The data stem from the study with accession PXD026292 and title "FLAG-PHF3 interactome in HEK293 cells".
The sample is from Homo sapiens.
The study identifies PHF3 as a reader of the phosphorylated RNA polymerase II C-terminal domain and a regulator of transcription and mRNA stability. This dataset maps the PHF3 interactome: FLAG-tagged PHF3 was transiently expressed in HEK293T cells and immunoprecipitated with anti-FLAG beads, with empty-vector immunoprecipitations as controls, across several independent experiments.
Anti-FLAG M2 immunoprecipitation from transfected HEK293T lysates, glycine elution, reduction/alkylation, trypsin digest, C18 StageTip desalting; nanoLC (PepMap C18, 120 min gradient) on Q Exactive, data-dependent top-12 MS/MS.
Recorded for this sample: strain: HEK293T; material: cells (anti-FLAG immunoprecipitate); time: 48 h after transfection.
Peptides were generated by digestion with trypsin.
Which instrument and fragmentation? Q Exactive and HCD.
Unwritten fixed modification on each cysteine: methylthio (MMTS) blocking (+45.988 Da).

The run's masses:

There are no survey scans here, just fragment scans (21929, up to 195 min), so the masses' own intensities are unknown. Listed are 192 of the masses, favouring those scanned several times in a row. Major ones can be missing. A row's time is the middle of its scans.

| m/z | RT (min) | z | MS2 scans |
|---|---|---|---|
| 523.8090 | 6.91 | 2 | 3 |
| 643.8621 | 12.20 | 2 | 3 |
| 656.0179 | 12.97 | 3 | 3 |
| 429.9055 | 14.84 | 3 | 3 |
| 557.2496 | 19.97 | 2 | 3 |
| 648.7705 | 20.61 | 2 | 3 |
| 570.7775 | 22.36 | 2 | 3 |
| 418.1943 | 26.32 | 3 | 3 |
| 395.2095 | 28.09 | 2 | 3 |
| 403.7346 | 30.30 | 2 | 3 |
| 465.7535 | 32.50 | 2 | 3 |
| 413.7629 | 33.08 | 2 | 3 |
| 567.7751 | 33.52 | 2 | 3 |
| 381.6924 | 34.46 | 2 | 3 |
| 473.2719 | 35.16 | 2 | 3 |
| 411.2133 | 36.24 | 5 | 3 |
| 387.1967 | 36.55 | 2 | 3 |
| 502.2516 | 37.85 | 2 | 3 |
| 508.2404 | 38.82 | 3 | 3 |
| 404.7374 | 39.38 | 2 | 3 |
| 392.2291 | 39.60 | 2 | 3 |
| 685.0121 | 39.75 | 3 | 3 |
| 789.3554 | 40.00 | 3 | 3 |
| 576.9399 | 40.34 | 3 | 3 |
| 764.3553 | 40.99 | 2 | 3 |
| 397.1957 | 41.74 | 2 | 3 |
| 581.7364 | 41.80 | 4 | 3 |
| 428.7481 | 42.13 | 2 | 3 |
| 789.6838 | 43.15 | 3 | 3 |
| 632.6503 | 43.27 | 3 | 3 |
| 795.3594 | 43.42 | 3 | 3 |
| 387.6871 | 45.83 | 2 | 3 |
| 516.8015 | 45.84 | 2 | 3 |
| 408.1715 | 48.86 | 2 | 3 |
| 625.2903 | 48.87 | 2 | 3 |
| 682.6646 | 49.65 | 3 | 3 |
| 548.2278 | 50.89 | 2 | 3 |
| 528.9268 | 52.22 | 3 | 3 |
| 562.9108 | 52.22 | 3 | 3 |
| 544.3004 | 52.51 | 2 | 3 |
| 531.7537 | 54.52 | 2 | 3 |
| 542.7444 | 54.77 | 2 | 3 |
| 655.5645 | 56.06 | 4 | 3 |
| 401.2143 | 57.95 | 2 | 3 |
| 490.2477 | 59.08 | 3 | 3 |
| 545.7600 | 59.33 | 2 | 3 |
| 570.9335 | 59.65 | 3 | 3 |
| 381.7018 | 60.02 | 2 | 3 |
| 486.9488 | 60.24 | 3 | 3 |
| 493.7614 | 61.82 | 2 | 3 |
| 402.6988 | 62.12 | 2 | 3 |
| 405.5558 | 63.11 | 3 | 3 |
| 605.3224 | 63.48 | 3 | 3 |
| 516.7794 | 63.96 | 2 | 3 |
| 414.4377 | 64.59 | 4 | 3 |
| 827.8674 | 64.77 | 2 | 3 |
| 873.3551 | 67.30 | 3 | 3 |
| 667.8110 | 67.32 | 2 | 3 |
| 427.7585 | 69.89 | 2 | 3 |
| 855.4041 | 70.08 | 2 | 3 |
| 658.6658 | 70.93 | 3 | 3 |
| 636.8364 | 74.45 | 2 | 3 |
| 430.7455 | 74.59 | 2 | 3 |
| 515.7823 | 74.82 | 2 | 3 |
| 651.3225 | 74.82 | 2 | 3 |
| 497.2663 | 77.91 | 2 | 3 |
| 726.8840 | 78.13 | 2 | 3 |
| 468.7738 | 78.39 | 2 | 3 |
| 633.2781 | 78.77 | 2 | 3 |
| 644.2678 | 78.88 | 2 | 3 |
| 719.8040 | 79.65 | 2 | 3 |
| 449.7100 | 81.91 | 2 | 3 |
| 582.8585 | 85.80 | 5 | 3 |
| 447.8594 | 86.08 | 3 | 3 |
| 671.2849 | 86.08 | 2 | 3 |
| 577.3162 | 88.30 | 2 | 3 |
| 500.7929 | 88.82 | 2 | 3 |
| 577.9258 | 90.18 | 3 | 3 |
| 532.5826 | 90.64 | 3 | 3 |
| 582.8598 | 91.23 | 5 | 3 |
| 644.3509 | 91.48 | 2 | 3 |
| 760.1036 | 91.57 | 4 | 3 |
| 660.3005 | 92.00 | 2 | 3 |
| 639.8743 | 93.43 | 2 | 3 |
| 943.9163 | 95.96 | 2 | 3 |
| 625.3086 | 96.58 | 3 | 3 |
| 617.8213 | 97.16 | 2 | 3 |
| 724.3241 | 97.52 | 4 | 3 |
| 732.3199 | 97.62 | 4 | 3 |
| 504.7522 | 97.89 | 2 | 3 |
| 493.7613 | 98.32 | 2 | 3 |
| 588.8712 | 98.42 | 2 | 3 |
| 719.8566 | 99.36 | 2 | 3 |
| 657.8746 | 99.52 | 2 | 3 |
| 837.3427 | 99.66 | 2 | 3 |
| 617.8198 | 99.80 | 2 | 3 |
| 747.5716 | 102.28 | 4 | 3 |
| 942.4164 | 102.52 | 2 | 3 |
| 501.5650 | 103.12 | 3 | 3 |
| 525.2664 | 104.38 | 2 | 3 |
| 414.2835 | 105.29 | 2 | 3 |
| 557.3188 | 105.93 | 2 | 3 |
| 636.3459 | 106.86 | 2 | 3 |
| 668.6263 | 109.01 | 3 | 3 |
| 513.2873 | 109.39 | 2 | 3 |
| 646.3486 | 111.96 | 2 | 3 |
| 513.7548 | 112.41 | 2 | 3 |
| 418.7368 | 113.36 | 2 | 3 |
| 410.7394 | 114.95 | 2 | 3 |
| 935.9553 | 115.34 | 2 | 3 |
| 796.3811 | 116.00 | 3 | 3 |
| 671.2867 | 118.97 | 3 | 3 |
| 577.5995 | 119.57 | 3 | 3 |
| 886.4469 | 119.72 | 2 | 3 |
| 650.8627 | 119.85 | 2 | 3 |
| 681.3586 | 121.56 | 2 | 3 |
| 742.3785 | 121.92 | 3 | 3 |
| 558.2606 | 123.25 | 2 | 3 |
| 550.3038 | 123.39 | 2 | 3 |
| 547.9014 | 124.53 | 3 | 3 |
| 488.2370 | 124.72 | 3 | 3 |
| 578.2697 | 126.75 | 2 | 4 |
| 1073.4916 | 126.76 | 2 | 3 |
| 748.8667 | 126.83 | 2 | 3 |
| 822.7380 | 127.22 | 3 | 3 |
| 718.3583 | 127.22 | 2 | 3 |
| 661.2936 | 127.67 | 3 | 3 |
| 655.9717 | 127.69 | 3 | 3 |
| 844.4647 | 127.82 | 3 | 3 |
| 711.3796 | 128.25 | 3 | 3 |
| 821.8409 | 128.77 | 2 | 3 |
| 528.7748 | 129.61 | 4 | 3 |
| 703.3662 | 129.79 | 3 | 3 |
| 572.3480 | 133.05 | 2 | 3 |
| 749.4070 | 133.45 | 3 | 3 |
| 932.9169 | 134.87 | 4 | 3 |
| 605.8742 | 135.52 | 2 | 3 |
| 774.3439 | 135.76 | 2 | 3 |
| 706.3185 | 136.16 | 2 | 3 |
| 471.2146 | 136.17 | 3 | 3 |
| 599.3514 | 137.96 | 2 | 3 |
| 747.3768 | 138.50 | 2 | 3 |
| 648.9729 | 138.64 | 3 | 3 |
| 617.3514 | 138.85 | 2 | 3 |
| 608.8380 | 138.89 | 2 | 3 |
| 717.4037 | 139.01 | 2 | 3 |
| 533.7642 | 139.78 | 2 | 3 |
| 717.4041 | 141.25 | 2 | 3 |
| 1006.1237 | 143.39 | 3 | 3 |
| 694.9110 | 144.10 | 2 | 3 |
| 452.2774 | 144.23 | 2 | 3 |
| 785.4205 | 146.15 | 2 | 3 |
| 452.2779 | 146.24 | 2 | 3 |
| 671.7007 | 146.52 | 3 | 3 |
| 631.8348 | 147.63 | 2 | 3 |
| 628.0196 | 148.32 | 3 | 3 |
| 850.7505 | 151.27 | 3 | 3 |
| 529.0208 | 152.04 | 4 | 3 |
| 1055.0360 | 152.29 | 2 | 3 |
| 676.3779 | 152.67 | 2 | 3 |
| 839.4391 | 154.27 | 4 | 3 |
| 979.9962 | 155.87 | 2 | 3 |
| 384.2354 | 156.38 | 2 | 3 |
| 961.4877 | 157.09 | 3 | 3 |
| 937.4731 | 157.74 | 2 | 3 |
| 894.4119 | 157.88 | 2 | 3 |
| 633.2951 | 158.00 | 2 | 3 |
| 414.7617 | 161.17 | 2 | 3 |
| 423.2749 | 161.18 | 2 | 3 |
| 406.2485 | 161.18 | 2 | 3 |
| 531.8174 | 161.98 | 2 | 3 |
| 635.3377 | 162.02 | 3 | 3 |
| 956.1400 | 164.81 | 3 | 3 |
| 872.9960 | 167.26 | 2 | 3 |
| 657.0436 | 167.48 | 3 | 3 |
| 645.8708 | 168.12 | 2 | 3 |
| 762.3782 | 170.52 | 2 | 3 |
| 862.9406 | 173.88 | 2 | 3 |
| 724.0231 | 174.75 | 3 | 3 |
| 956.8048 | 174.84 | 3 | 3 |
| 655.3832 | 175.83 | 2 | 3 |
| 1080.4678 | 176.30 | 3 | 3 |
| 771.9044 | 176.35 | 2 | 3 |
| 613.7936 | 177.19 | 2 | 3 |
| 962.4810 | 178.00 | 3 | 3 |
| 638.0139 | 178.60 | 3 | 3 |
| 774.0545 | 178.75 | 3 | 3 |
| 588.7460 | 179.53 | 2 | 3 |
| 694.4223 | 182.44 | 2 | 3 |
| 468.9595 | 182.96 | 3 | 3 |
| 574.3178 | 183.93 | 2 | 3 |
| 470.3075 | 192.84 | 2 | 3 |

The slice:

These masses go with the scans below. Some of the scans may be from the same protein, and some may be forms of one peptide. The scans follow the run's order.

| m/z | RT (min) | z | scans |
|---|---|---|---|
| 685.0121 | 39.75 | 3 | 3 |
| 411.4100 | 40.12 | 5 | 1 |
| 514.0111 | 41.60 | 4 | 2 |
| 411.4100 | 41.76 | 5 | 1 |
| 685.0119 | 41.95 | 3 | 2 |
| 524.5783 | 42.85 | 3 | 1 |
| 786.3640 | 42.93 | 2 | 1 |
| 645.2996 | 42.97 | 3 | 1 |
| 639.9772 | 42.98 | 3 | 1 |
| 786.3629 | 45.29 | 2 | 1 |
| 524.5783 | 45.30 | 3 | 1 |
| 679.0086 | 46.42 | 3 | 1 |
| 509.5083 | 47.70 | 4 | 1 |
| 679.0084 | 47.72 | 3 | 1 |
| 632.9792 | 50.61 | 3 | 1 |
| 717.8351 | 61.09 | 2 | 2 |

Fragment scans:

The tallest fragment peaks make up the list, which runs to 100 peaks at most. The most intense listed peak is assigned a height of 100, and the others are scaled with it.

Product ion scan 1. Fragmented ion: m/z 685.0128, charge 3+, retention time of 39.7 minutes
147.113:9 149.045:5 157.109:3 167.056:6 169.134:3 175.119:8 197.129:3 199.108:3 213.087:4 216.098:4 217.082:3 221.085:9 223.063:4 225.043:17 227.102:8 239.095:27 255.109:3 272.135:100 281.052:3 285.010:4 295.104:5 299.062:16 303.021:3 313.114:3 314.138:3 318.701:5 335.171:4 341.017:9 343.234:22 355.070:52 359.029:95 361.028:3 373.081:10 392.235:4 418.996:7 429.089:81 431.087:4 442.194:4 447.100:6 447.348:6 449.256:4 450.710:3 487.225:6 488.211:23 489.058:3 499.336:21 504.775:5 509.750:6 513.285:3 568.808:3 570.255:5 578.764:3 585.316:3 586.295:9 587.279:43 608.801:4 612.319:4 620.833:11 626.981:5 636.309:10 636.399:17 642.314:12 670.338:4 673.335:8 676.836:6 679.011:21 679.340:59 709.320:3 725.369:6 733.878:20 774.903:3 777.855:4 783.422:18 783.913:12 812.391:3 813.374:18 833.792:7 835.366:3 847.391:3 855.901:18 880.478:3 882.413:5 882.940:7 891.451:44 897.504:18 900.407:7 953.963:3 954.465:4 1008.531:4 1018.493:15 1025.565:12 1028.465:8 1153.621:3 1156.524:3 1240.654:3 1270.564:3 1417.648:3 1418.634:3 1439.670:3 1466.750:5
Peak assignments: y1 (147.113); VP-CO internal (169.134); VP internal (197.129); PE-CO internal (199.108); SQ internal (216.098); N[+0.9840]T internal (217.082); PE internal (227.102); b2-NH3 (255.109); b2 (272.135); y5²⁺ (318.701); y3 (343.234); y6²⁺ (392.235); b8-NH3²⁺ (442.194); y7²⁺ (449.256); b8²⁺ (450.710); b4 (488.211); y4 (499.336); y8-NH3²⁺ (504.775); y8²⁺ (513.285); y9-NH3²⁺ (568.808); b5-NH3 (570.255); b10²⁺ (578.764); b5 (587.279); y10-NH3²⁺ (612.319); y10²⁺ (620.833); y5 (636.399); y11-NH3²⁺ (676.836); precursor-H2O³⁺ (679.011); precursor-NH3³⁺ (679.340); b12²⁺ (709.320); y12-NH3²⁺ (725.369); y12²⁺ (733.878); y13-NH3²⁺ (774.903); b13²⁺ (777.855); b7 (813.374); b14-NH3²⁺ (847.391); b14²⁺ (855.901); y7-NH3 (880.478); y15-NH3²⁺ (882.940); y15²⁺ (891.451); y7 (897.504); b8 (900.407); b16²⁺ (953.963); b16²⁺+i (954.465); y8-NH3 (1008.531); y8 (1025.565); b9 (1028.465); y9 (1153.621); b10 (1156.524); y10 (1240.654); b11 (1270.564); y12 (1466.750)
Putative peptide: RN[+0.9840]TDVPESQQNFHRPVK [firm]
Protein: PHD finger protein 3 (PHF3, Q92576)

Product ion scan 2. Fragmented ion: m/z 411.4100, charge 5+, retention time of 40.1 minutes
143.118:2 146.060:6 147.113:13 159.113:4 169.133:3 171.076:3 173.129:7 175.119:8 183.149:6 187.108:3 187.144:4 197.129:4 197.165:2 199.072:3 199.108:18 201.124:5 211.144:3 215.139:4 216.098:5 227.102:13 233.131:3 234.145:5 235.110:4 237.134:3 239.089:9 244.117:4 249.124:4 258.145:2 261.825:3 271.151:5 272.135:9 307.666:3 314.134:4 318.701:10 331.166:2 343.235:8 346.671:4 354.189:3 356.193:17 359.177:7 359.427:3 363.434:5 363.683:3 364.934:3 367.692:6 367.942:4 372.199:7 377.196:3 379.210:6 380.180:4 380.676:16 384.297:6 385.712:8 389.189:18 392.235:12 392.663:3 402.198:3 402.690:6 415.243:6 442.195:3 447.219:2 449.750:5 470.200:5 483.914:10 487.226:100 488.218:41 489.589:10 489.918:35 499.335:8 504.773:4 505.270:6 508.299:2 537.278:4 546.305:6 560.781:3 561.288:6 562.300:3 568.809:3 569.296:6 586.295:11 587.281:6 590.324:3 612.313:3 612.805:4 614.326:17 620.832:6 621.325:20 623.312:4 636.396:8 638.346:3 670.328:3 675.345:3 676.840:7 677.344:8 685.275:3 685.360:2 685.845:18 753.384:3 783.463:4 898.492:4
Same neutral mass as scan 1, in a different charge state and at about the same time. A modification may sit on another residue here, which would move the fragments between the two sites. The peaks in common include that scan's y1, y3, y4, y5, y5²⁺ and y6²⁺.
Peak assignments: y1 (147.113); VP-CO internal (169.133); VP internal (197.129); PE-CO internal (199.108); NT internal (216.098); PE internal (227.102); b4-H2O²⁺ (235.110); b4²⁺ (244.117); y6³⁺ (261.825); b2 (271.151); PES internal (314.134); y5²⁺ (318.701); y3 (343.235); b3-H2O (354.189); b3 (372.199); y6²⁺ (392.235); PESQ internal (442.195); y7²⁺ (449.750); b4-NH3 (470.200); b4 (487.226); y12³⁺ (489.918); y4 (499.335); y8-NH3²⁺ (505.270); y9-NH3²⁺ (569.296); b5 (586.295); y10-H2O²⁺ (612.313); y10-NH3²⁺ (612.805); y10²⁺ (621.325); y5 (636.396); y11-H2O²⁺ (676.840); y11-H2O²⁺+i (677.344); PESQQN[+0.9840] internal (685.275); y11²⁺ (685.845); y6 (783.463); y7 (898.492)
Putative peptide: RNTDVPESQQN[+0.9840]FHRPVK [firm]
Protein: PHD finger protein 3 (PHF3, Q92576)

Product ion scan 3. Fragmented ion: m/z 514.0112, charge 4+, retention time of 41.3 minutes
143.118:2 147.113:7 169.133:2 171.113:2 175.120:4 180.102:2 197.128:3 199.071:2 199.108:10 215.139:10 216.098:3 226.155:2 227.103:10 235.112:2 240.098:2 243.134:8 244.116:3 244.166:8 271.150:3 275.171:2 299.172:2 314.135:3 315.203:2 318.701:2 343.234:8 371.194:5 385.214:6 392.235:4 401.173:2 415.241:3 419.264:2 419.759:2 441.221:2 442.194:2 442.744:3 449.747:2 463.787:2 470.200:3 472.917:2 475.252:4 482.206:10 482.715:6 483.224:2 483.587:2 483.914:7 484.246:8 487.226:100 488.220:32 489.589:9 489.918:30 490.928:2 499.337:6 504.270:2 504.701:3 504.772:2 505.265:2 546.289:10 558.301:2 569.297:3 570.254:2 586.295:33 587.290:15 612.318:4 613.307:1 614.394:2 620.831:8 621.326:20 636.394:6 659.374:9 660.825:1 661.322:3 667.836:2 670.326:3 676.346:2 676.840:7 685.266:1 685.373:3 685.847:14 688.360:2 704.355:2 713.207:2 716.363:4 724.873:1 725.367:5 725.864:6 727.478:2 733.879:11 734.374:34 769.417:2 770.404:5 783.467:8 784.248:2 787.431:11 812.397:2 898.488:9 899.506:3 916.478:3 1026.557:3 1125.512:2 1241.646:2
Same neutral mass as scan 1, at another charge, but 2 min later. A modification may sit on another residue here, which would move the fragments between the two sites. The peaks in common include that scan's y1, y3, y4, y5, y5²⁺ and y6²⁺.
Peak assignments: y1 (147.113); VP-CO internal (169.133); VP internal (197.128); PE-CO internal (199.108); NT internal (216.098); PE internal (227.103); b4-H2O²⁺ (235.112); b4²⁺ (244.116); b2 (271.150); PES internal (314.135); y5²⁺ (318.701); y3 (343.234); y6²⁺ (392.235); PESQ internal (442.194); y7²⁺ (449.747); b4-NH3 (470.200); b4 (487.226); y12³⁺ (489.918); y4 (499.337); y8-NH3²⁺ (505.265); a5 (558.301); y9-NH3²⁺ (569.297); PESQQ internal (570.254); b5 (586.295); y10-H2O²⁺ (612.318); y10²⁺ (621.326); y5 (636.394); y11-H2O²⁺ (676.840); y11²⁺ (685.847); y12-H2O²⁺ (725.367); y12-NH3²⁺ (725.864); y12²⁺ (734.374); y6 (783.467); b7 (812.397); y7 (898.488); y8 (1026.557); y10 (1241.646)
Putative peptide: RNTDVPESQQN[+0.9840]FHRPVK [firm]
Protein: PHD finger protein 3 (PHF3, Q92576)

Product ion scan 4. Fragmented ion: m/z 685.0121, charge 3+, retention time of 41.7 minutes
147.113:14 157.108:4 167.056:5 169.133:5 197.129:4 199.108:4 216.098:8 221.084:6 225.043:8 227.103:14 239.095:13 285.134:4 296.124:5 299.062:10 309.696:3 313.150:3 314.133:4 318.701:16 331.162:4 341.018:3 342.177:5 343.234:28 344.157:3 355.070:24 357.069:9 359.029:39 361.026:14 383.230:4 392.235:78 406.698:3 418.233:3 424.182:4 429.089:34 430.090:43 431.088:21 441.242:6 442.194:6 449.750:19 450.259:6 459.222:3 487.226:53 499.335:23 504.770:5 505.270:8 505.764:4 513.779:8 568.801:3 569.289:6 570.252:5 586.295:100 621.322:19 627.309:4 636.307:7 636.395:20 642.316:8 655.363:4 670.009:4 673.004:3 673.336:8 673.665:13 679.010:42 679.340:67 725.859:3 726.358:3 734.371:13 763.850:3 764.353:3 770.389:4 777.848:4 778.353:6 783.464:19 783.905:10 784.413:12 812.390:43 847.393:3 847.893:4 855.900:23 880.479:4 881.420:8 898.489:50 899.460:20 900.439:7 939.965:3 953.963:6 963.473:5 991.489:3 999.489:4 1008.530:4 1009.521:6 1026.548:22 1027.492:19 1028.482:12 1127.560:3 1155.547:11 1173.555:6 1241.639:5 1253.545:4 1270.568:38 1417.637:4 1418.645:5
Same neutral mass as scan 2, at another charge, but 2 min later. The peaks in common include that scan's y4, y5, y5²⁺, y6, y6²⁺, y7, y7²⁺ and y10²⁺.
Peak assignments: y1 (147.113); VP-CO internal (169.133); VP internal (197.129); PE-CO internal (199.108); NT internal (216.098); PE internal (227.103); b5-NH3²⁺ (285.134); PES-H2O internal (296.124); PES internal (314.133); y5²⁺ (318.701); b6²⁺ (342.177); y3 (343.234); SQQ internal (344.157); y6²⁺ (392.235); b7²⁺ (406.698); PESQ internal (442.194); y7²⁺ (449.750); b4 (487.226); y4 (499.335); y8-NH3²⁺ (505.270); y8²⁺ (513.779); y9-NH3²⁺ (569.289); PESQQ internal (570.252); b5 (586.295); y10²⁺ (621.322); y5 (636.395); precursor-H2O³⁺ (679.010); precursor-NH3³⁺ (679.340); y12-NH3²⁺ (725.859); y12-NH3²⁺+i (726.358); y12²⁺ (734.371); b13²⁺ (777.848); b13²⁺+i (778.353); y6 (783.464); y13²⁺ (783.905); y13²⁺+i (784.413); b7 (812.390); b14-NH3²⁺ (847.393); b14-NH3²⁺+i (847.893); b14²⁺ (855.900); b8-H2O (881.420); y7 (898.489); y16-H2O²⁺ (939.965); b16²⁺ (953.963); y8-NH3 (1009.521); y8 (1026.548); b10 (1155.547); y10 (1241.639); b11-NH3 (1253.545); b11 (1270.568); b12 (1417.637); b12+i (1418.645)
Putative peptide: RNTDVPESQQN[+0.9840]FHRPVK [firm]
Protein: PHD finger protein 3 (PHF3, Q92576)

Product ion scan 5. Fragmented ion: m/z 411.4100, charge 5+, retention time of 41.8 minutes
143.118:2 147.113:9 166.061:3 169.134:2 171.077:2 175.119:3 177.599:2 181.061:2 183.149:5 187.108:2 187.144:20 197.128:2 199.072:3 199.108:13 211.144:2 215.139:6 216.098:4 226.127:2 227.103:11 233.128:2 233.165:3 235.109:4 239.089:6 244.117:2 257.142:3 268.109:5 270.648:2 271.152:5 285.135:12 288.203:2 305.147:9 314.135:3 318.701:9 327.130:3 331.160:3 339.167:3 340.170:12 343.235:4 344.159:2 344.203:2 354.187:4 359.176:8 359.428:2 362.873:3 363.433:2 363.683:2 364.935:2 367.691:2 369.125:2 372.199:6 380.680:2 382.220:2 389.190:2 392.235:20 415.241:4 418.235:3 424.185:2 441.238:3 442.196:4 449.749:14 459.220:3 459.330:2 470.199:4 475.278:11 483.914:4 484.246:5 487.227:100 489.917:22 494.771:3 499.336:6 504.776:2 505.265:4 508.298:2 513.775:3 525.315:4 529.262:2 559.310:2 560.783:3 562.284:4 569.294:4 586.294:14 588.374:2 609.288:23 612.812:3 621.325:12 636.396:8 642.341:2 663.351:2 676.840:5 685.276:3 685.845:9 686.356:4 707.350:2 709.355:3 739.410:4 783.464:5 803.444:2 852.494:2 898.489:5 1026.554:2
The same precursor as scan 2, but 2 min later. Recurring here: scan 2's y5²⁺, y6, y6²⁺, y7, y7²⁺, y10²⁺, y11²⁺ and y12³⁺.
Peak assignments: y1 (147.113); VP-CO internal (169.134); b3-H2O²⁺ (177.599); VP internal (197.128); PE-CO internal (199.108); NT internal (216.098); PE internal (227.103); b4-H2O²⁺ (235.109); b4²⁺ (244.117); b2 (271.152); b5-NH3²⁺ (285.135); PES internal (314.135); y5²⁺ (318.701); y3 (343.235); SQQ internal (344.159); a3 (344.203); b3-H2O (354.187); b3 (372.199); y6²⁺ (392.235); y7-NH3²⁺ (441.238); PESQ internal (442.196); y7²⁺ (449.749); b4-NH3 (470.199); b4 (487.227); y12³⁺ (489.917); y4 (499.336); y8-NH3²⁺ (505.265); y8²⁺ (513.775); y9-NH3²⁺ (569.294); b5 (586.294); y10-NH3²⁺ (612.812); y10²⁺ (621.325); y5 (636.396); y11-H2O²⁺ (676.840); PESQQN[+0.9840] internal (685.276); y11²⁺ (685.845); y6 (783.464); y7 (898.489); y8 (1026.554)
Putative peptide: RNTDVPESQQN[+0.9840]FHRPVK [firm]
Protein: PHD finger protein 3 (PHF3, Q92576)

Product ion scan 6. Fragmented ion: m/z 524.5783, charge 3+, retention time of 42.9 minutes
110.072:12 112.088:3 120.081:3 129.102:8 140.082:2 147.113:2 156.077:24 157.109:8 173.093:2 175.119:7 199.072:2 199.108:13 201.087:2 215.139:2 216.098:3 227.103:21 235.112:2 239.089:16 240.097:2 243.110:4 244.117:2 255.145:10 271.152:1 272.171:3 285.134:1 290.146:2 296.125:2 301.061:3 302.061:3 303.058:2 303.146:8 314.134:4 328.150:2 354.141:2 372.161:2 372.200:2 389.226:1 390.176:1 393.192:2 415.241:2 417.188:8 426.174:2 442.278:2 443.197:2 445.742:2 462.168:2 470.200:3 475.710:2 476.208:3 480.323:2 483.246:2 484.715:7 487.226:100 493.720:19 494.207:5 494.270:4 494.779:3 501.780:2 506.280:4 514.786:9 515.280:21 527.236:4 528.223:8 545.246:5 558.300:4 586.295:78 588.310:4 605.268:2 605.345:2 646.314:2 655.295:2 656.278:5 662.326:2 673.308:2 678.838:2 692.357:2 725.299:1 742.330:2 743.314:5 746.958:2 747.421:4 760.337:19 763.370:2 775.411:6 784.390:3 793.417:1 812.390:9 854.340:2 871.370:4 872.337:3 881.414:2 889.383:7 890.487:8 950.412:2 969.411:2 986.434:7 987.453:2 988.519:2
Compared with scan 2, this peptide measures about 481.30 Da lighter. The peaks in common include scan 2's b2, b3, b4, b4²⁺ and b5. Shifted by that mass: scan 2's y7 to 417.188 (y3 here).
Peak assignments: H immonium (110.072); R-NH3 immonium (112.088); F immonium (120.081); y1 (156.077); PE-CO internal (199.108); NT internal (216.098); PE internal (227.103); b4-H2O²⁺ (235.112); QN internal (243.110); b4²⁺ (244.117); b2 (271.152); y2-H2O (285.134); PES-H2O internal (296.125); y2 (303.146); PES internal (314.134); y6-NH3²⁺ (372.161); b3 (372.200); QNF internal (390.176); y3 (417.188); b4-NH3 (470.200); y8-H2O²⁺ (484.715); b4 (487.226); y8²⁺ (493.720); y4-H2O (527.236); y4-NH3 (528.223); y4 (545.246); a5 (558.300); b5 (586.295); y5-NH3 (656.278); y5 (673.308); y6-H2O (742.330); y6-NH3 (743.314); y6 (760.337); a7 (784.390); b7 (812.390); y7-H2O (871.370); b8-H2O (881.414); y7 (889.383); y8-NH3 (969.411); y8 (986.434)
Putative peptide: RNTDVPESQQNFH [firm]
Protein: PHD finger protein 3 (PHF3, Q92576)

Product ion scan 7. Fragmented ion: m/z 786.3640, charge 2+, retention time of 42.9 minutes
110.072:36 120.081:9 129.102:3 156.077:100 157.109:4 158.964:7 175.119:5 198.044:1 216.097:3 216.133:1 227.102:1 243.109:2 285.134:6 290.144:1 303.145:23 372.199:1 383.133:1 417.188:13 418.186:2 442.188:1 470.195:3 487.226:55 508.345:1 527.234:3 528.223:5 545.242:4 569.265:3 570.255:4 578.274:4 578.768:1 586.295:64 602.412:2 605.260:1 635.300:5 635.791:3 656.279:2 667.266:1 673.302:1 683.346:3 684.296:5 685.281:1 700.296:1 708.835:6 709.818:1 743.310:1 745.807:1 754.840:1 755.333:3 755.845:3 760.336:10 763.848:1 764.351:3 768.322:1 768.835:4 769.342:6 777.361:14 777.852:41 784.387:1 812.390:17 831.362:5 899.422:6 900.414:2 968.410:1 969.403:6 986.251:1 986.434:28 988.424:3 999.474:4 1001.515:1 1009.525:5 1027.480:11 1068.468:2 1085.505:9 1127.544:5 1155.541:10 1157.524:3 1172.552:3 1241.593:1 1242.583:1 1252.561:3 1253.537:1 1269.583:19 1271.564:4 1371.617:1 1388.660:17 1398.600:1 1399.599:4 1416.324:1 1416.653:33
Same neutral mass as scan 6, at another charge and at about the same time. Shared peaks include that scan's b7, y1, y2, y3, y4, y5, y6 and y8.
Peak assignments: H immonium (110.072); F immonium (120.081); y1 (156.077); NT internal (216.097); PE internal (227.102); QN internal (243.109); y2-H2O (285.134); y2 (303.145); b3 (372.199); y3 (417.188); b4-NH3 (470.195); b4 (487.226); y4-H2O (527.234); y4-NH3 (528.223); y4 (545.242); b5-NH3 (569.265); PESQQ internal (570.255); b10²⁺ (578.274); b5 (586.295); b11²⁺ (635.300); y5-NH3 (656.279); y5 (673.302); b6 (683.346); PESQQN internal (684.296); b12²⁺ (708.835); y6-NH3 (743.310); y6 (760.336); precursor-H2O²⁺ (777.361); precursor-NH3²⁺ (777.852); b7 (812.390); b8 (899.422); y8-NH3 (969.403); y8 (986.434); b9 (1027.480); y9-NH3 (1068.468); y9 (1085.505); a10 (1127.544); b10 (1155.541); a11 (1241.593); b11-NH3 (1252.561); b11 (1269.583); a12 (1388.660); y12-NH3 (1398.600); b12 (1416.653)
Putative peptide: RNTDVPESQQNFH [firm]
Protein: PHD finger protein 3 (PHF3, Q92576)

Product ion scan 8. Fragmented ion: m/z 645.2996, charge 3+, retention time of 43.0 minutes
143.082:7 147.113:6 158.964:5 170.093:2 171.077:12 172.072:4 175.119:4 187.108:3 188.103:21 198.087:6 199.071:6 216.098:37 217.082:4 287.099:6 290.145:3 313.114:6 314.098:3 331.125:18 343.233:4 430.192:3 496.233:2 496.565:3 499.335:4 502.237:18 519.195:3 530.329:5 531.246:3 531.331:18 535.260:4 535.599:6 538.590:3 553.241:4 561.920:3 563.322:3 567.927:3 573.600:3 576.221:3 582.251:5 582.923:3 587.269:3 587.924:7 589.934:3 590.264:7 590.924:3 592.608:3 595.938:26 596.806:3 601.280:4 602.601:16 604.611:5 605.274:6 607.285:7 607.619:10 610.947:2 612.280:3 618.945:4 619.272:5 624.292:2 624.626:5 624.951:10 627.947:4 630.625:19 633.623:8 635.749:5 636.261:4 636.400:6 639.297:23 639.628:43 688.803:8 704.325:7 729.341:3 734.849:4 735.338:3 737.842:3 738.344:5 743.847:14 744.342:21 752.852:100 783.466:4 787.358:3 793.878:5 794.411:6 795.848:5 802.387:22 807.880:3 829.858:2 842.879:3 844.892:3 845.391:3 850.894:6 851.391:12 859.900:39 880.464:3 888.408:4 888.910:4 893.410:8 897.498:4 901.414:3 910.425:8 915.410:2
Against scan 2, the neutral mass is about 119.14 Da lighter. Shared peaks include that scan's y1, y3, y4, y5 and y6.
Peak assignments: y1 (147.113); a2 (188.103); b2-H2O (198.087); b2-NH3 (199.071); b2 (216.098); TD internal (217.082); b3-H2O (313.114); b3-NH3 (314.098); b3 (331.125); y3 (343.233); b4 (430.192); y4 (499.335); y13³⁺ (535.260); y13³⁺+i (535.599); y14³⁺ (573.600); y15³⁺ (607.285); y15³⁺+i (607.619); y5 (636.400); precursor-H2O³⁺ (639.297); precursor-NH3³⁺ (639.628); y11²⁺ (704.325); y12-H2O²⁺ (743.847); y12-NH3²⁺ (744.342); y12²⁺ (752.852); y6 (783.466); y13-NH3²⁺ (793.878); y13²⁺ (802.387); y14-H2O²⁺ (850.894); y14-NH3²⁺ (851.391); y14²⁺ (859.900); y7 (897.498); y15-H2O²⁺ (901.414); y15²⁺ (910.425)
Putative peptide: NTDVPESQQNFHRPVK + a calcium ion in place of two protons (+37.947 Da) (site open) [good]
Protein: PHD finger protein 3 (PHF3, Q92576)

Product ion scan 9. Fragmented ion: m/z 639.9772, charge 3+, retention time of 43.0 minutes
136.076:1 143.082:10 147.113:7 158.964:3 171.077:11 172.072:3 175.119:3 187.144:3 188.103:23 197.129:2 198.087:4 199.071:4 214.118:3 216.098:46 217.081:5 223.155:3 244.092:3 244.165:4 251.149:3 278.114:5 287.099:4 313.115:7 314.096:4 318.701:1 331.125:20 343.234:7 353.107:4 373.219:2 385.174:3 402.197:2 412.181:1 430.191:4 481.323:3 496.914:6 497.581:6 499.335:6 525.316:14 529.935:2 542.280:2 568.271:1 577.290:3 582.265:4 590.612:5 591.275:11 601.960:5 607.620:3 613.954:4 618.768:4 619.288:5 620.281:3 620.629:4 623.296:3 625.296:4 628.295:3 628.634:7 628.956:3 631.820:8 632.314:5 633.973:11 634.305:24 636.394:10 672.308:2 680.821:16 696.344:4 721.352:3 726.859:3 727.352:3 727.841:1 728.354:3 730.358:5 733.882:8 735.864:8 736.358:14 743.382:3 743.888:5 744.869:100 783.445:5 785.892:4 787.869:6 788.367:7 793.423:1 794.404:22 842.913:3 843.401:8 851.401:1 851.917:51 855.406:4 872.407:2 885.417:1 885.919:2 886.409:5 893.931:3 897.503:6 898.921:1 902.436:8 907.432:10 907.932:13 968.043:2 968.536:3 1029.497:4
Against scan 8, this peptide measures about 15.97 Da lighter. Recurring here: scan 8's b2, b3, b4, y1, y3, y4, y5 and y7. Shifted by that mass, divided by the ion's charge: that scan's y11²⁺ to 696.344, y12²⁺ to 744.869, y13²⁺ to 794.404, y13³⁺ to 529.935, y14²⁺ to 851.917.
Peak assignments: y1 (147.113); a2 (188.103); VP internal (197.129); b2-H2O (198.087); b2-NH3 (199.071); b2 (216.098); TD internal (217.081); b3-H2O (313.115); b3-NH3 (314.096); y5²⁺ (318.701); b3 (331.125); y3 (343.234); a4 (402.197); b4-H2O (412.181); b4 (430.191); y4-H2O (481.323); y4 (499.335); y13³⁺ (529.935); y15³⁺ (601.960); precursor-H2O³⁺ (633.973); precursor-NH3³⁺ (634.305); y5 (636.394); y11²⁺ (696.344); y12-H2O²⁺ (735.864); y12-NH3²⁺ (736.358); y12²⁺ (744.869); y13-NH3²⁺ (785.892); y13²⁺ (794.404); y14-H2O²⁺ (842.913); y14-NH3²⁺ (843.401); y14²⁺ (851.917); b15²⁺ (886.409); y15-NH3²⁺ (893.931); y7 (897.503); y15²⁺ (902.436)
Putative peptide: NTDVPESQQNFHRPVK, carrying a sodium ion in place of a proton (+21.982 Da) at an undetermined site [good]
Protein: PHD finger protein 3 (PHF3, Q92576)

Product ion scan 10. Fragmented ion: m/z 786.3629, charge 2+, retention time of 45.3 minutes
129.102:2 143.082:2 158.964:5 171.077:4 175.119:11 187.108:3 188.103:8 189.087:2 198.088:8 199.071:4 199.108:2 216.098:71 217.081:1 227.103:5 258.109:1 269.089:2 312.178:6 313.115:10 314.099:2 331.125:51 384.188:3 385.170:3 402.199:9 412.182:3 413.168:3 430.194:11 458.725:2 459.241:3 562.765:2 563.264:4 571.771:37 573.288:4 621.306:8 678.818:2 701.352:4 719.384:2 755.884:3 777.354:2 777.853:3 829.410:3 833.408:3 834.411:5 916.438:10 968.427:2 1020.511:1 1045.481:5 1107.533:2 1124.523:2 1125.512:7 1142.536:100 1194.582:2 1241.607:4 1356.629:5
Relative to scan 9, this peptide measures about 346.20 Da lighter. Recurring here: scan 9's b2, b3 and b4. Moved by the same mass, divided by the ion's charge: scan 9's y12²⁺ to 571.771 (y9²⁺ here), y13²⁺ to 621.306 (y10²⁺ here), y14²⁺ to 678.818 (y11²⁺ here).
Peak assignments: y1 (175.119); a2 (188.103); TD-CO internal (189.087); b2-H2O (198.088); b2-NH3 (199.071); PE-CO internal (199.108); b2 (216.098); TD internal (217.081); PE internal (227.103); y2 (312.178); b3-H2O (313.115); b3-NH3 (314.099); b3 (331.125); a4 (402.199); b4-H2O (412.182); b4-NH3 (413.168); b4 (430.194); y7²⁺ (458.725); y9-H2O²⁺ (562.765); y9-NH3²⁺ (563.264); y9²⁺ (571.771); y4 (573.288); y10²⁺ (621.306); y11²⁺ (678.818); y5 (701.352); precursor-H2O²⁺ (777.354); precursor-NH3²⁺ (777.853); y6 (829.410); y7 (916.438); y8 (1045.481); y9-H2O (1124.523); y9-NH3 (1125.512); y9 (1142.536); y10 (1241.607); y11 (1356.629)
Putative peptide: NTDVPESQQNFHR [firm]
Protein: PHD finger protein 3 (PHF3, Q92576)

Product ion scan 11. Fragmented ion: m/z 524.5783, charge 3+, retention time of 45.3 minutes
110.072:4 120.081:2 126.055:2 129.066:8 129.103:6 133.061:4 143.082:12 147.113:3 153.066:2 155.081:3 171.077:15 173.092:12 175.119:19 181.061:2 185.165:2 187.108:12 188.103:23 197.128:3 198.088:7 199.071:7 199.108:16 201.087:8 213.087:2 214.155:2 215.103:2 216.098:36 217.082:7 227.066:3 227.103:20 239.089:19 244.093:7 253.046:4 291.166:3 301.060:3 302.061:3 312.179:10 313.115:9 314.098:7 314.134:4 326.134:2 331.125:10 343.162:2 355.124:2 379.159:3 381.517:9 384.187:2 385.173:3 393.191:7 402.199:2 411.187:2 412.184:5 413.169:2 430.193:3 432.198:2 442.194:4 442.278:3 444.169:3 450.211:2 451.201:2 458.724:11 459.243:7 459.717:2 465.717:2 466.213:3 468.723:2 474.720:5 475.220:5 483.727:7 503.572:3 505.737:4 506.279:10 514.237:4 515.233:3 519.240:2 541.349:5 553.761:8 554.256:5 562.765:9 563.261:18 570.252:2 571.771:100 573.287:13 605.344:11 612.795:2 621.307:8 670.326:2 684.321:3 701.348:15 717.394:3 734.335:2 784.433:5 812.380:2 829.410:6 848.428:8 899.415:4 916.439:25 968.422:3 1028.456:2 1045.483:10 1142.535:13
The same neutral mass as scan 10, at another charge and at about the same time. Shared peaks include scan 10's y5, y6, y7, y7²⁺, y8, y9, y9²⁺ and y10²⁺.
Peak assignments: H immonium (110.072); F immonium (120.081); y1 (175.119); DV-CO internal (187.108); a2 (188.103); VP internal (197.128); b2-H2O (198.088); b2-NH3 (199.071); PE-CO internal (199.108); DV internal (215.103); b2 (216.098); TD internal (217.082); PE internal (227.103); y2 (312.179); b3-H2O (313.115); b3-NH3 (314.098); PES internal (314.134); b3 (331.125); a4 (402.199); b4-H2O (412.184); b4-NH3 (413.169); b4 (430.193); PESQ internal (442.194); y7-NH3²⁺ (450.211); y7²⁺ (458.724); y3 (459.243); y8-H2O²⁺ (514.237); y9-H2O²⁺ (562.765); y9-NH3²⁺ (563.261); PESQQ internal (570.252); y9²⁺ (571.771); y4 (573.287); y10-NH3²⁺ (612.795); y10²⁺ (621.307); y5-NH3 (684.321); y5 (701.348); y6-NH3 (812.380); y6 (829.410); y7-NH3 (899.415); y7 (916.439); y8-NH3 (1028.456); y8 (1045.483); y9 (1142.535)
Putative peptide: NTDVPESQQNFHR [firm]
Protein: PHD finger protein 3 (PHF3, Q92576)

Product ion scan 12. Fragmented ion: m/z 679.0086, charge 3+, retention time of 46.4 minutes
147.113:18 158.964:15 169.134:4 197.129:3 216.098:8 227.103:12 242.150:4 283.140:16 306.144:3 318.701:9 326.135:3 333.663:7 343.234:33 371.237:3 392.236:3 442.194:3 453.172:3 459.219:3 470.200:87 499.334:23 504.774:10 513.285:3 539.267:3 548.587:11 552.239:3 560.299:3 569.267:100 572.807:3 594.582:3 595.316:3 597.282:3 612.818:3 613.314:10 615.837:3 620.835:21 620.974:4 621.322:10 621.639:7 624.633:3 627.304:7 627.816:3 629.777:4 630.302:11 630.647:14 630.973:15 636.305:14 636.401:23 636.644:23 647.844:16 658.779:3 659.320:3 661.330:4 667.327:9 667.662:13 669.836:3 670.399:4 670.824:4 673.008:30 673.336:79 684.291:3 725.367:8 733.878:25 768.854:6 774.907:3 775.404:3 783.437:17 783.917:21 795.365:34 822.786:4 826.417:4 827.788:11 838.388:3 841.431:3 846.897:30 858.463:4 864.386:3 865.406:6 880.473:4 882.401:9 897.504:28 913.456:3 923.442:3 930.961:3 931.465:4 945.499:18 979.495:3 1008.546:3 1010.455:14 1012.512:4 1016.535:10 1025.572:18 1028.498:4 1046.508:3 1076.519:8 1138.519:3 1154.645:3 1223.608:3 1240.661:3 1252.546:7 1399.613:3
Relative to scan 2, this peptide measures about 18.01 Da lighter. The peaks in common include scan 2's y1, y3, y4, y5, y5²⁺ and y6²⁺.
Peak assignments: y1 (147.113); VP-CO internal (169.134); VP internal (197.129); SQ internal (216.098); PE internal (227.103); y5²⁺ (318.701); b6²⁺ (333.663); y3 (343.234); y6²⁺ (392.236); PESQ internal (442.194); b4-NH3 (453.172); b4 (470.200); y4 (499.334); y8-NH3²⁺ (504.774); y8²⁺ (513.285); b5-NH3 (552.239); b5 (569.267); y10²⁺ (620.835); y5 (636.401); precursor-H2O³⁺ (673.008); precursor-NH3³⁺ (673.336); PESQQN internal (684.291); y12-NH3²⁺ (725.367); y12²⁺ (733.878); b13²⁺ (768.854); y13-NH3²⁺ (774.907); y13-NH3²⁺+i (775.404); b7 (795.365); b14-NH3²⁺ (838.388); b14²⁺ (846.897); b8-H2O (864.386); y7-NH3 (880.473); b8 (882.401); y7 (897.504); y16-H2O²⁺ (930.961); y16-H2O²⁺+i (931.465); y8-NH3 (1008.546); b9 (1010.455); y8 (1025.572); b10 (1138.519); y10 (1240.661); b11 (1252.546); b12 (1399.613)
Putative peptide: RN[-17.0265]TDVPESQQNFHRPVK [fair]
Protein: PHD finger protein 3 (PHF3, Q92576), if the peptide is right

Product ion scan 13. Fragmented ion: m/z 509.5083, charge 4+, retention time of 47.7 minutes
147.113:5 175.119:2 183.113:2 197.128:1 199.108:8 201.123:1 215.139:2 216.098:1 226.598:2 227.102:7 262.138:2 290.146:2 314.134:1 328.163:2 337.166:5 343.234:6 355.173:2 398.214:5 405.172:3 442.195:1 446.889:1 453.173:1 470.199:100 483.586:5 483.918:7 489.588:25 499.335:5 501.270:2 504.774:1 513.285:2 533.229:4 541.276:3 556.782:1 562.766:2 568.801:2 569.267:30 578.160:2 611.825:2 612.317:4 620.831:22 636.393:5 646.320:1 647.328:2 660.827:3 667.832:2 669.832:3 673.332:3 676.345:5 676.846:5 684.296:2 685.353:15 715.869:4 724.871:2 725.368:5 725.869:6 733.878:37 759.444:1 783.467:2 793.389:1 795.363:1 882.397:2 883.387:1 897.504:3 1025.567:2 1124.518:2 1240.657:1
Against scan 2, the neutral mass is about 18.01 Da lighter. The peaks in common include scan 2's y1, y3, y4, y5 and y6.
Peak assignments: y1 (147.113); VP internal (197.128); PE-CO internal (199.108); SQ internal (216.098); b4-H2O²⁺ (226.598); PE internal (227.102); PES internal (314.134); y3 (343.234); b3 (355.173); PESQ internal (442.195); b4-NH3 (453.173); b4 (470.199); y12³⁺ (489.588); y4 (499.335); y8-NH3²⁺ (504.774); y8²⁺ (513.285); a5 (541.276); y9-NH3²⁺ (568.801); b5 (569.267); y10-H2O²⁺ (611.825); y10-NH3²⁺ (612.317); y10²⁺ (620.831); y5 (636.393); y11-H2O²⁺ (676.345); y11-H2O²⁺+i (676.846); PESQQN internal (684.296); y11²⁺ (685.353); y12-H2O²⁺ (724.871); y12-NH3²⁺ (725.368); y12-NH3²⁺+i (725.869); y12²⁺ (733.878); y6 (783.467); b7 (795.363); b8 (882.397); y7 (897.504); y8 (1025.567); y10 (1240.657)
Putative peptide: RN[-17.0265]TDVPESQQNFHRPVK [fair]
Protein: PHD finger protein 3 (PHF3, Q92576), if the peptide is right

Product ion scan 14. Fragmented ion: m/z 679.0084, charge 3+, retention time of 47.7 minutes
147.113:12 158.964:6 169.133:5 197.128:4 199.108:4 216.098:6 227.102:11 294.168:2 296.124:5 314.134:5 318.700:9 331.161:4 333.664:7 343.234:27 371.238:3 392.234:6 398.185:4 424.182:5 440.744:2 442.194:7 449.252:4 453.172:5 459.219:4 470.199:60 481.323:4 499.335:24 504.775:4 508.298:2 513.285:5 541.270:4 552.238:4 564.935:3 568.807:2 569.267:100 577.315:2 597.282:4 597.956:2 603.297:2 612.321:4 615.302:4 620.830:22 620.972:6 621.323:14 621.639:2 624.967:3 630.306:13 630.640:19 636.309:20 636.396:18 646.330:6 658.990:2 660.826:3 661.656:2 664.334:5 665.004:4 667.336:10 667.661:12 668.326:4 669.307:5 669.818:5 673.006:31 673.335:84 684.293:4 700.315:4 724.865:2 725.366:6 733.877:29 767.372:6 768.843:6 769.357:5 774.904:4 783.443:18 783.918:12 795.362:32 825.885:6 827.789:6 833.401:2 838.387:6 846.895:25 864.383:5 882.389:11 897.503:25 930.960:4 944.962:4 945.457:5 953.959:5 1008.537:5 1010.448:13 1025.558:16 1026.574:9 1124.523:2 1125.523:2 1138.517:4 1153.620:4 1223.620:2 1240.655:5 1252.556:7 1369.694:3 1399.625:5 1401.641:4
Against scan 2, the neutral mass is about 18.01 Da lighter. Recurring here: that scan's y1, y3, y4, y5, y5²⁺ and y6²⁺.
Peak assignments: y1 (147.113); VP-CO internal (169.133); VP internal (197.128); PE-CO internal (199.108); SQ internal (216.098); PE internal (227.102); HR internal (294.168); PES-H2O internal (296.124); PES internal (314.134); y5²⁺ (318.700); b6²⁺ (333.664); y3 (343.234); y6²⁺ (392.234); b7²⁺ (398.185); y7-NH3²⁺ (440.744); PESQ internal (442.194); y7²⁺ (449.252); b4-NH3 (453.172); b4 (470.199); y4-H2O (481.323); y4 (499.335); y8-NH3²⁺ (504.775); y8²⁺ (513.285); a5 (541.270); b5-NH3 (552.238); y9-NH3²⁺ (568.807); b5 (569.267); y9²⁺ (577.315); y10-NH3²⁺ (612.321); y10²⁺ (620.830); y5 (636.396); precursor-H2O³⁺ (673.006); precursor-NH3³⁺ (673.335); PESQQN internal (684.293); b12²⁺ (700.315); y12-NH3²⁺ (725.366); y12²⁺ (733.877); a7 (767.372); b13²⁺ (768.843); y13-NH3²⁺ (774.904); b7 (795.362); b14-NH3²⁺ (838.387); b14²⁺ (846.895); b8-H2O (864.383); b8 (882.389); y7 (897.503); y16-H2O²⁺ (930.960); b16²⁺ (944.962); b16²⁺+i (945.457); y8-NH3 (1008.537); b9 (1010.448); y8 (1025.558); b10 (1138.517); y9 (1153.620); y10-NH3 (1223.620); y10 (1240.655); b11 (1252.556); y11 (1369.694); b12 (1399.625)
Putative peptide: RN[-17.0265]TDVPESQQNFHRPVK [fair]
Protein: PHD finger protein 3 (PHF3, Q92576), if the peptide is right

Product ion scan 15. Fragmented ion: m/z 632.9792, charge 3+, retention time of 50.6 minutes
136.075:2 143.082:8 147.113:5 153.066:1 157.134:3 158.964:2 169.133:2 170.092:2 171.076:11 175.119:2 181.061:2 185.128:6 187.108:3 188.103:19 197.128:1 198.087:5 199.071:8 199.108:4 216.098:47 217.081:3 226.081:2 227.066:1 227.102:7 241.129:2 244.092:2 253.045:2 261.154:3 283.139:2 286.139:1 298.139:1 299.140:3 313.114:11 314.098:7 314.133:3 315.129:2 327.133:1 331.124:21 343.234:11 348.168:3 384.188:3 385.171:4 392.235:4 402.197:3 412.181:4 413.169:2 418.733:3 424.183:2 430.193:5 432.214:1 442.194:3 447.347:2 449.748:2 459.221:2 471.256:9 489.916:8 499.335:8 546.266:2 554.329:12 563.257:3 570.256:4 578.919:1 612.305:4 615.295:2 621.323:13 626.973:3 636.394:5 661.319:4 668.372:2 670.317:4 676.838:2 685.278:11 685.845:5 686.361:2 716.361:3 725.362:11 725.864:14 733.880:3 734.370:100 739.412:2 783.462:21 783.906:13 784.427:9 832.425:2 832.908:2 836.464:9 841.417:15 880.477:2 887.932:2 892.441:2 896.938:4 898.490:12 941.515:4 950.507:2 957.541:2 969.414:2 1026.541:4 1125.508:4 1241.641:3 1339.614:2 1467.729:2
Relative to scan 2, this peptide measures about 156.10 Da lighter. Recurring here: that scan's y4, y5, y6, y6²⁺, y7, y7²⁺, y10²⁺ and y11²⁺. Moved by the same mass: that scan's b3 to 216.098 (b2 here), b4 to 331.124 (b3 here), b5 to 430.193 (b4 here).
Peak assignments: y1 (147.113); VP-CO internal (169.133); a2 (188.103); VP internal (197.128); b2-H2O (198.087); b2-NH3 (199.071); PE-CO internal (199.108); b2 (216.098); TD internal (217.081); PE internal (227.102); QN[+0.9840] internal (244.092); b3-H2O (313.114); b3-NH3 (314.098); PES internal (314.133); b3 (331.124); y3 (343.234); y6²⁺ (392.235); a4 (402.197); b4-H2O (412.181); b4-NH3 (413.169); b4 (430.193); PESQ internal (442.194); y7²⁺ (449.748); y4 (499.335); PESQQ internal (570.256); y10²⁺ (621.323); precursor-H2O³⁺ (626.973); y5 (636.394); y11-H2O²⁺ (676.838); PESQQN[+0.9840] internal (685.278); y11²⁺ (685.845); y12-H2O²⁺ (725.362); y12-NH3²⁺ (725.864); y12²⁺ (734.370); y6 (783.462); y13²⁺ (783.906); y14-NH3²⁺ (832.908); y14²⁺ (841.417); y7 (898.490); y8 (1026.541); y10 (1241.641); y12 (1467.729)
Putative peptide: NTDVPESQQN[+0.9840]FHRPVK [firm]
Protein: PHD finger protein 3 (PHF3, Q92576)

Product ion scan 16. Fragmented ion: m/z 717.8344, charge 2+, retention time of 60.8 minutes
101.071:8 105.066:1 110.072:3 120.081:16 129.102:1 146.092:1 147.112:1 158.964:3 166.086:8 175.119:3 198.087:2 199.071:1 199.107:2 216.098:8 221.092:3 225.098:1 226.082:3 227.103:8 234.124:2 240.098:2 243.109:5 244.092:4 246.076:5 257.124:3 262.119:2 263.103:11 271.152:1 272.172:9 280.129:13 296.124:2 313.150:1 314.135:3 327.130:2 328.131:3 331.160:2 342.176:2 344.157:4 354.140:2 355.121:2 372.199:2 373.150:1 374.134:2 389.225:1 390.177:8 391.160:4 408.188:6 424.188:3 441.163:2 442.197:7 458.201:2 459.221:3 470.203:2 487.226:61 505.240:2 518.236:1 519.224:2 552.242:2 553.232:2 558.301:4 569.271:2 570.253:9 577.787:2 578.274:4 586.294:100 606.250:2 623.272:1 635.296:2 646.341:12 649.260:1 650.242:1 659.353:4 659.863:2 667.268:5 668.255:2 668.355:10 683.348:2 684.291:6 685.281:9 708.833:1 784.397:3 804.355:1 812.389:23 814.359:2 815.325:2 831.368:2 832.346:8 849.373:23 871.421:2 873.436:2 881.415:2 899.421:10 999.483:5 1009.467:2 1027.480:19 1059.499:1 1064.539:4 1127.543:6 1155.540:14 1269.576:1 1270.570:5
Compared with scan 6, the neutral mass is about 137.06 Da lighter. The peaks in common include scan 6's b2, b3, b4, b5 and b7. Shifted by that mass: that scan's y2 to 166.086 (y1 here), y3 to 280.129 (y2 here), y4 to 408.188 (y3 here), y8 to 849.373 (y7 here).
Peak assignments: Q immonium (101.071); F immonium (120.081); y1 (166.086); NT-H2O internal (198.087); PE-CO internal (199.107); NT internal (216.098); PE internal (227.103); QN internal (243.109); QQ internal (257.124); y2-H2O (262.119); y2-NH3 (263.103); b2 (271.152); y2 (280.129); PES-H2O internal (296.124); PES internal (314.135); b6²⁺ (342.176); SQQ internal (344.157); b3 (372.199); y3-H2O (390.177); y3-NH3 (391.160); y3 (408.188); PESQ internal (442.197); SQQN internal (458.201); b4-NH3 (470.203); b4 (487.226); b9-H2O²⁺ (505.240); y4-H2O (518.236); y4-NH3 (519.224); a5 (558.301); b5-NH3 (569.271); PESQQ internal (570.253); b10²⁺ (578.274); b5 (586.294); y5-NH3 (606.250); b11²⁺ (635.296); b6 (683.348); PESQQN internal (684.291); precursor-H2O²⁺ (708.833); a7 (784.397); b7 (812.389); y7-H2O (831.368); y7-NH3 (832.346); y7 (849.373); a8 (871.421); b8-H2O (881.415); b8 (899.421); a9 (999.483); b9-H2O (1009.467); b9 (1027.480); a10 (1127.543); b10 (1155.540); b11 (1269.576)
Putative peptide: RNTDVPESQQNF [firm]
Protein: PHD finger protein 3 (PHF3, Q92576)

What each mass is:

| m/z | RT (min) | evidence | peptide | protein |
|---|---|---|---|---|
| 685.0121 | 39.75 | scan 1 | RN[+0.9840]TDVPESQQNFHRPVK | PHF3 |
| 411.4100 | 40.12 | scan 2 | RNTDVPESQQN[+0.9840]FHRPVK | PHF3 |
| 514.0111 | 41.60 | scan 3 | RNTDVPESQQN[+0.9840]FHRPVK | PHF3 |
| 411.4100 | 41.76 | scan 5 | RNTDVPESQQN[+0.9840]FHRPVK | PHF3 |
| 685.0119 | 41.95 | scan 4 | RNTDVPESQQN[+0.9840]FHRPVK | PHF3 |
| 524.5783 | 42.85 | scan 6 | RNTDVPESQQNFH | PHF3 |
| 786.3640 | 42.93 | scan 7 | RNTDVPESQQNFH | PHF3 |
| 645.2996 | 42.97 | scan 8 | NTDVPESQQNFHRPVK with a calcium ion in place of two protons (+37.947 Da); the site is not settled | PHF3 |
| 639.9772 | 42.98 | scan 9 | NTDVPESQQNFHRPVK with a sodium ion in place of a proton (+21.982 Da); the site is not settled | PHF3 |
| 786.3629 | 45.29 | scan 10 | NTDVPESQQNFHR | PHF3 |
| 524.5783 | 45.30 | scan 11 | NTDVPESQQNFHR | PHF3 |
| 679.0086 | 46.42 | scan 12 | RN[-17.0265]TDVPESQQNFHRPVK (uncertain) | PHF3, if the peptide is right |
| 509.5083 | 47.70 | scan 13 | RN[-17.0265]TDVPESQQNFHRPVK (uncertain) | PHF3, if the peptide is right |
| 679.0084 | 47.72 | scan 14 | RN[-17.0265]TDVPESQQNFHRPVK (uncertain) | PHF3, if the peptide is right |
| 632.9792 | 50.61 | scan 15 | NTDVPESQQN[+0.9840]FHRPVK | PHF3 |
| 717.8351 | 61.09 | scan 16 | RNTDVPESQQNF | PHF3 |

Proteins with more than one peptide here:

- Scans 1, 2, 3, 4, 5, 6, 7, 8, 9, 10, 11, 15 and 16: 5 peptides of PHD finger protein 3 (PHF3, Q92576). These scans cover residues 530-546 of its 2039 residues. Scans 12, 13 and 14 may belong here too.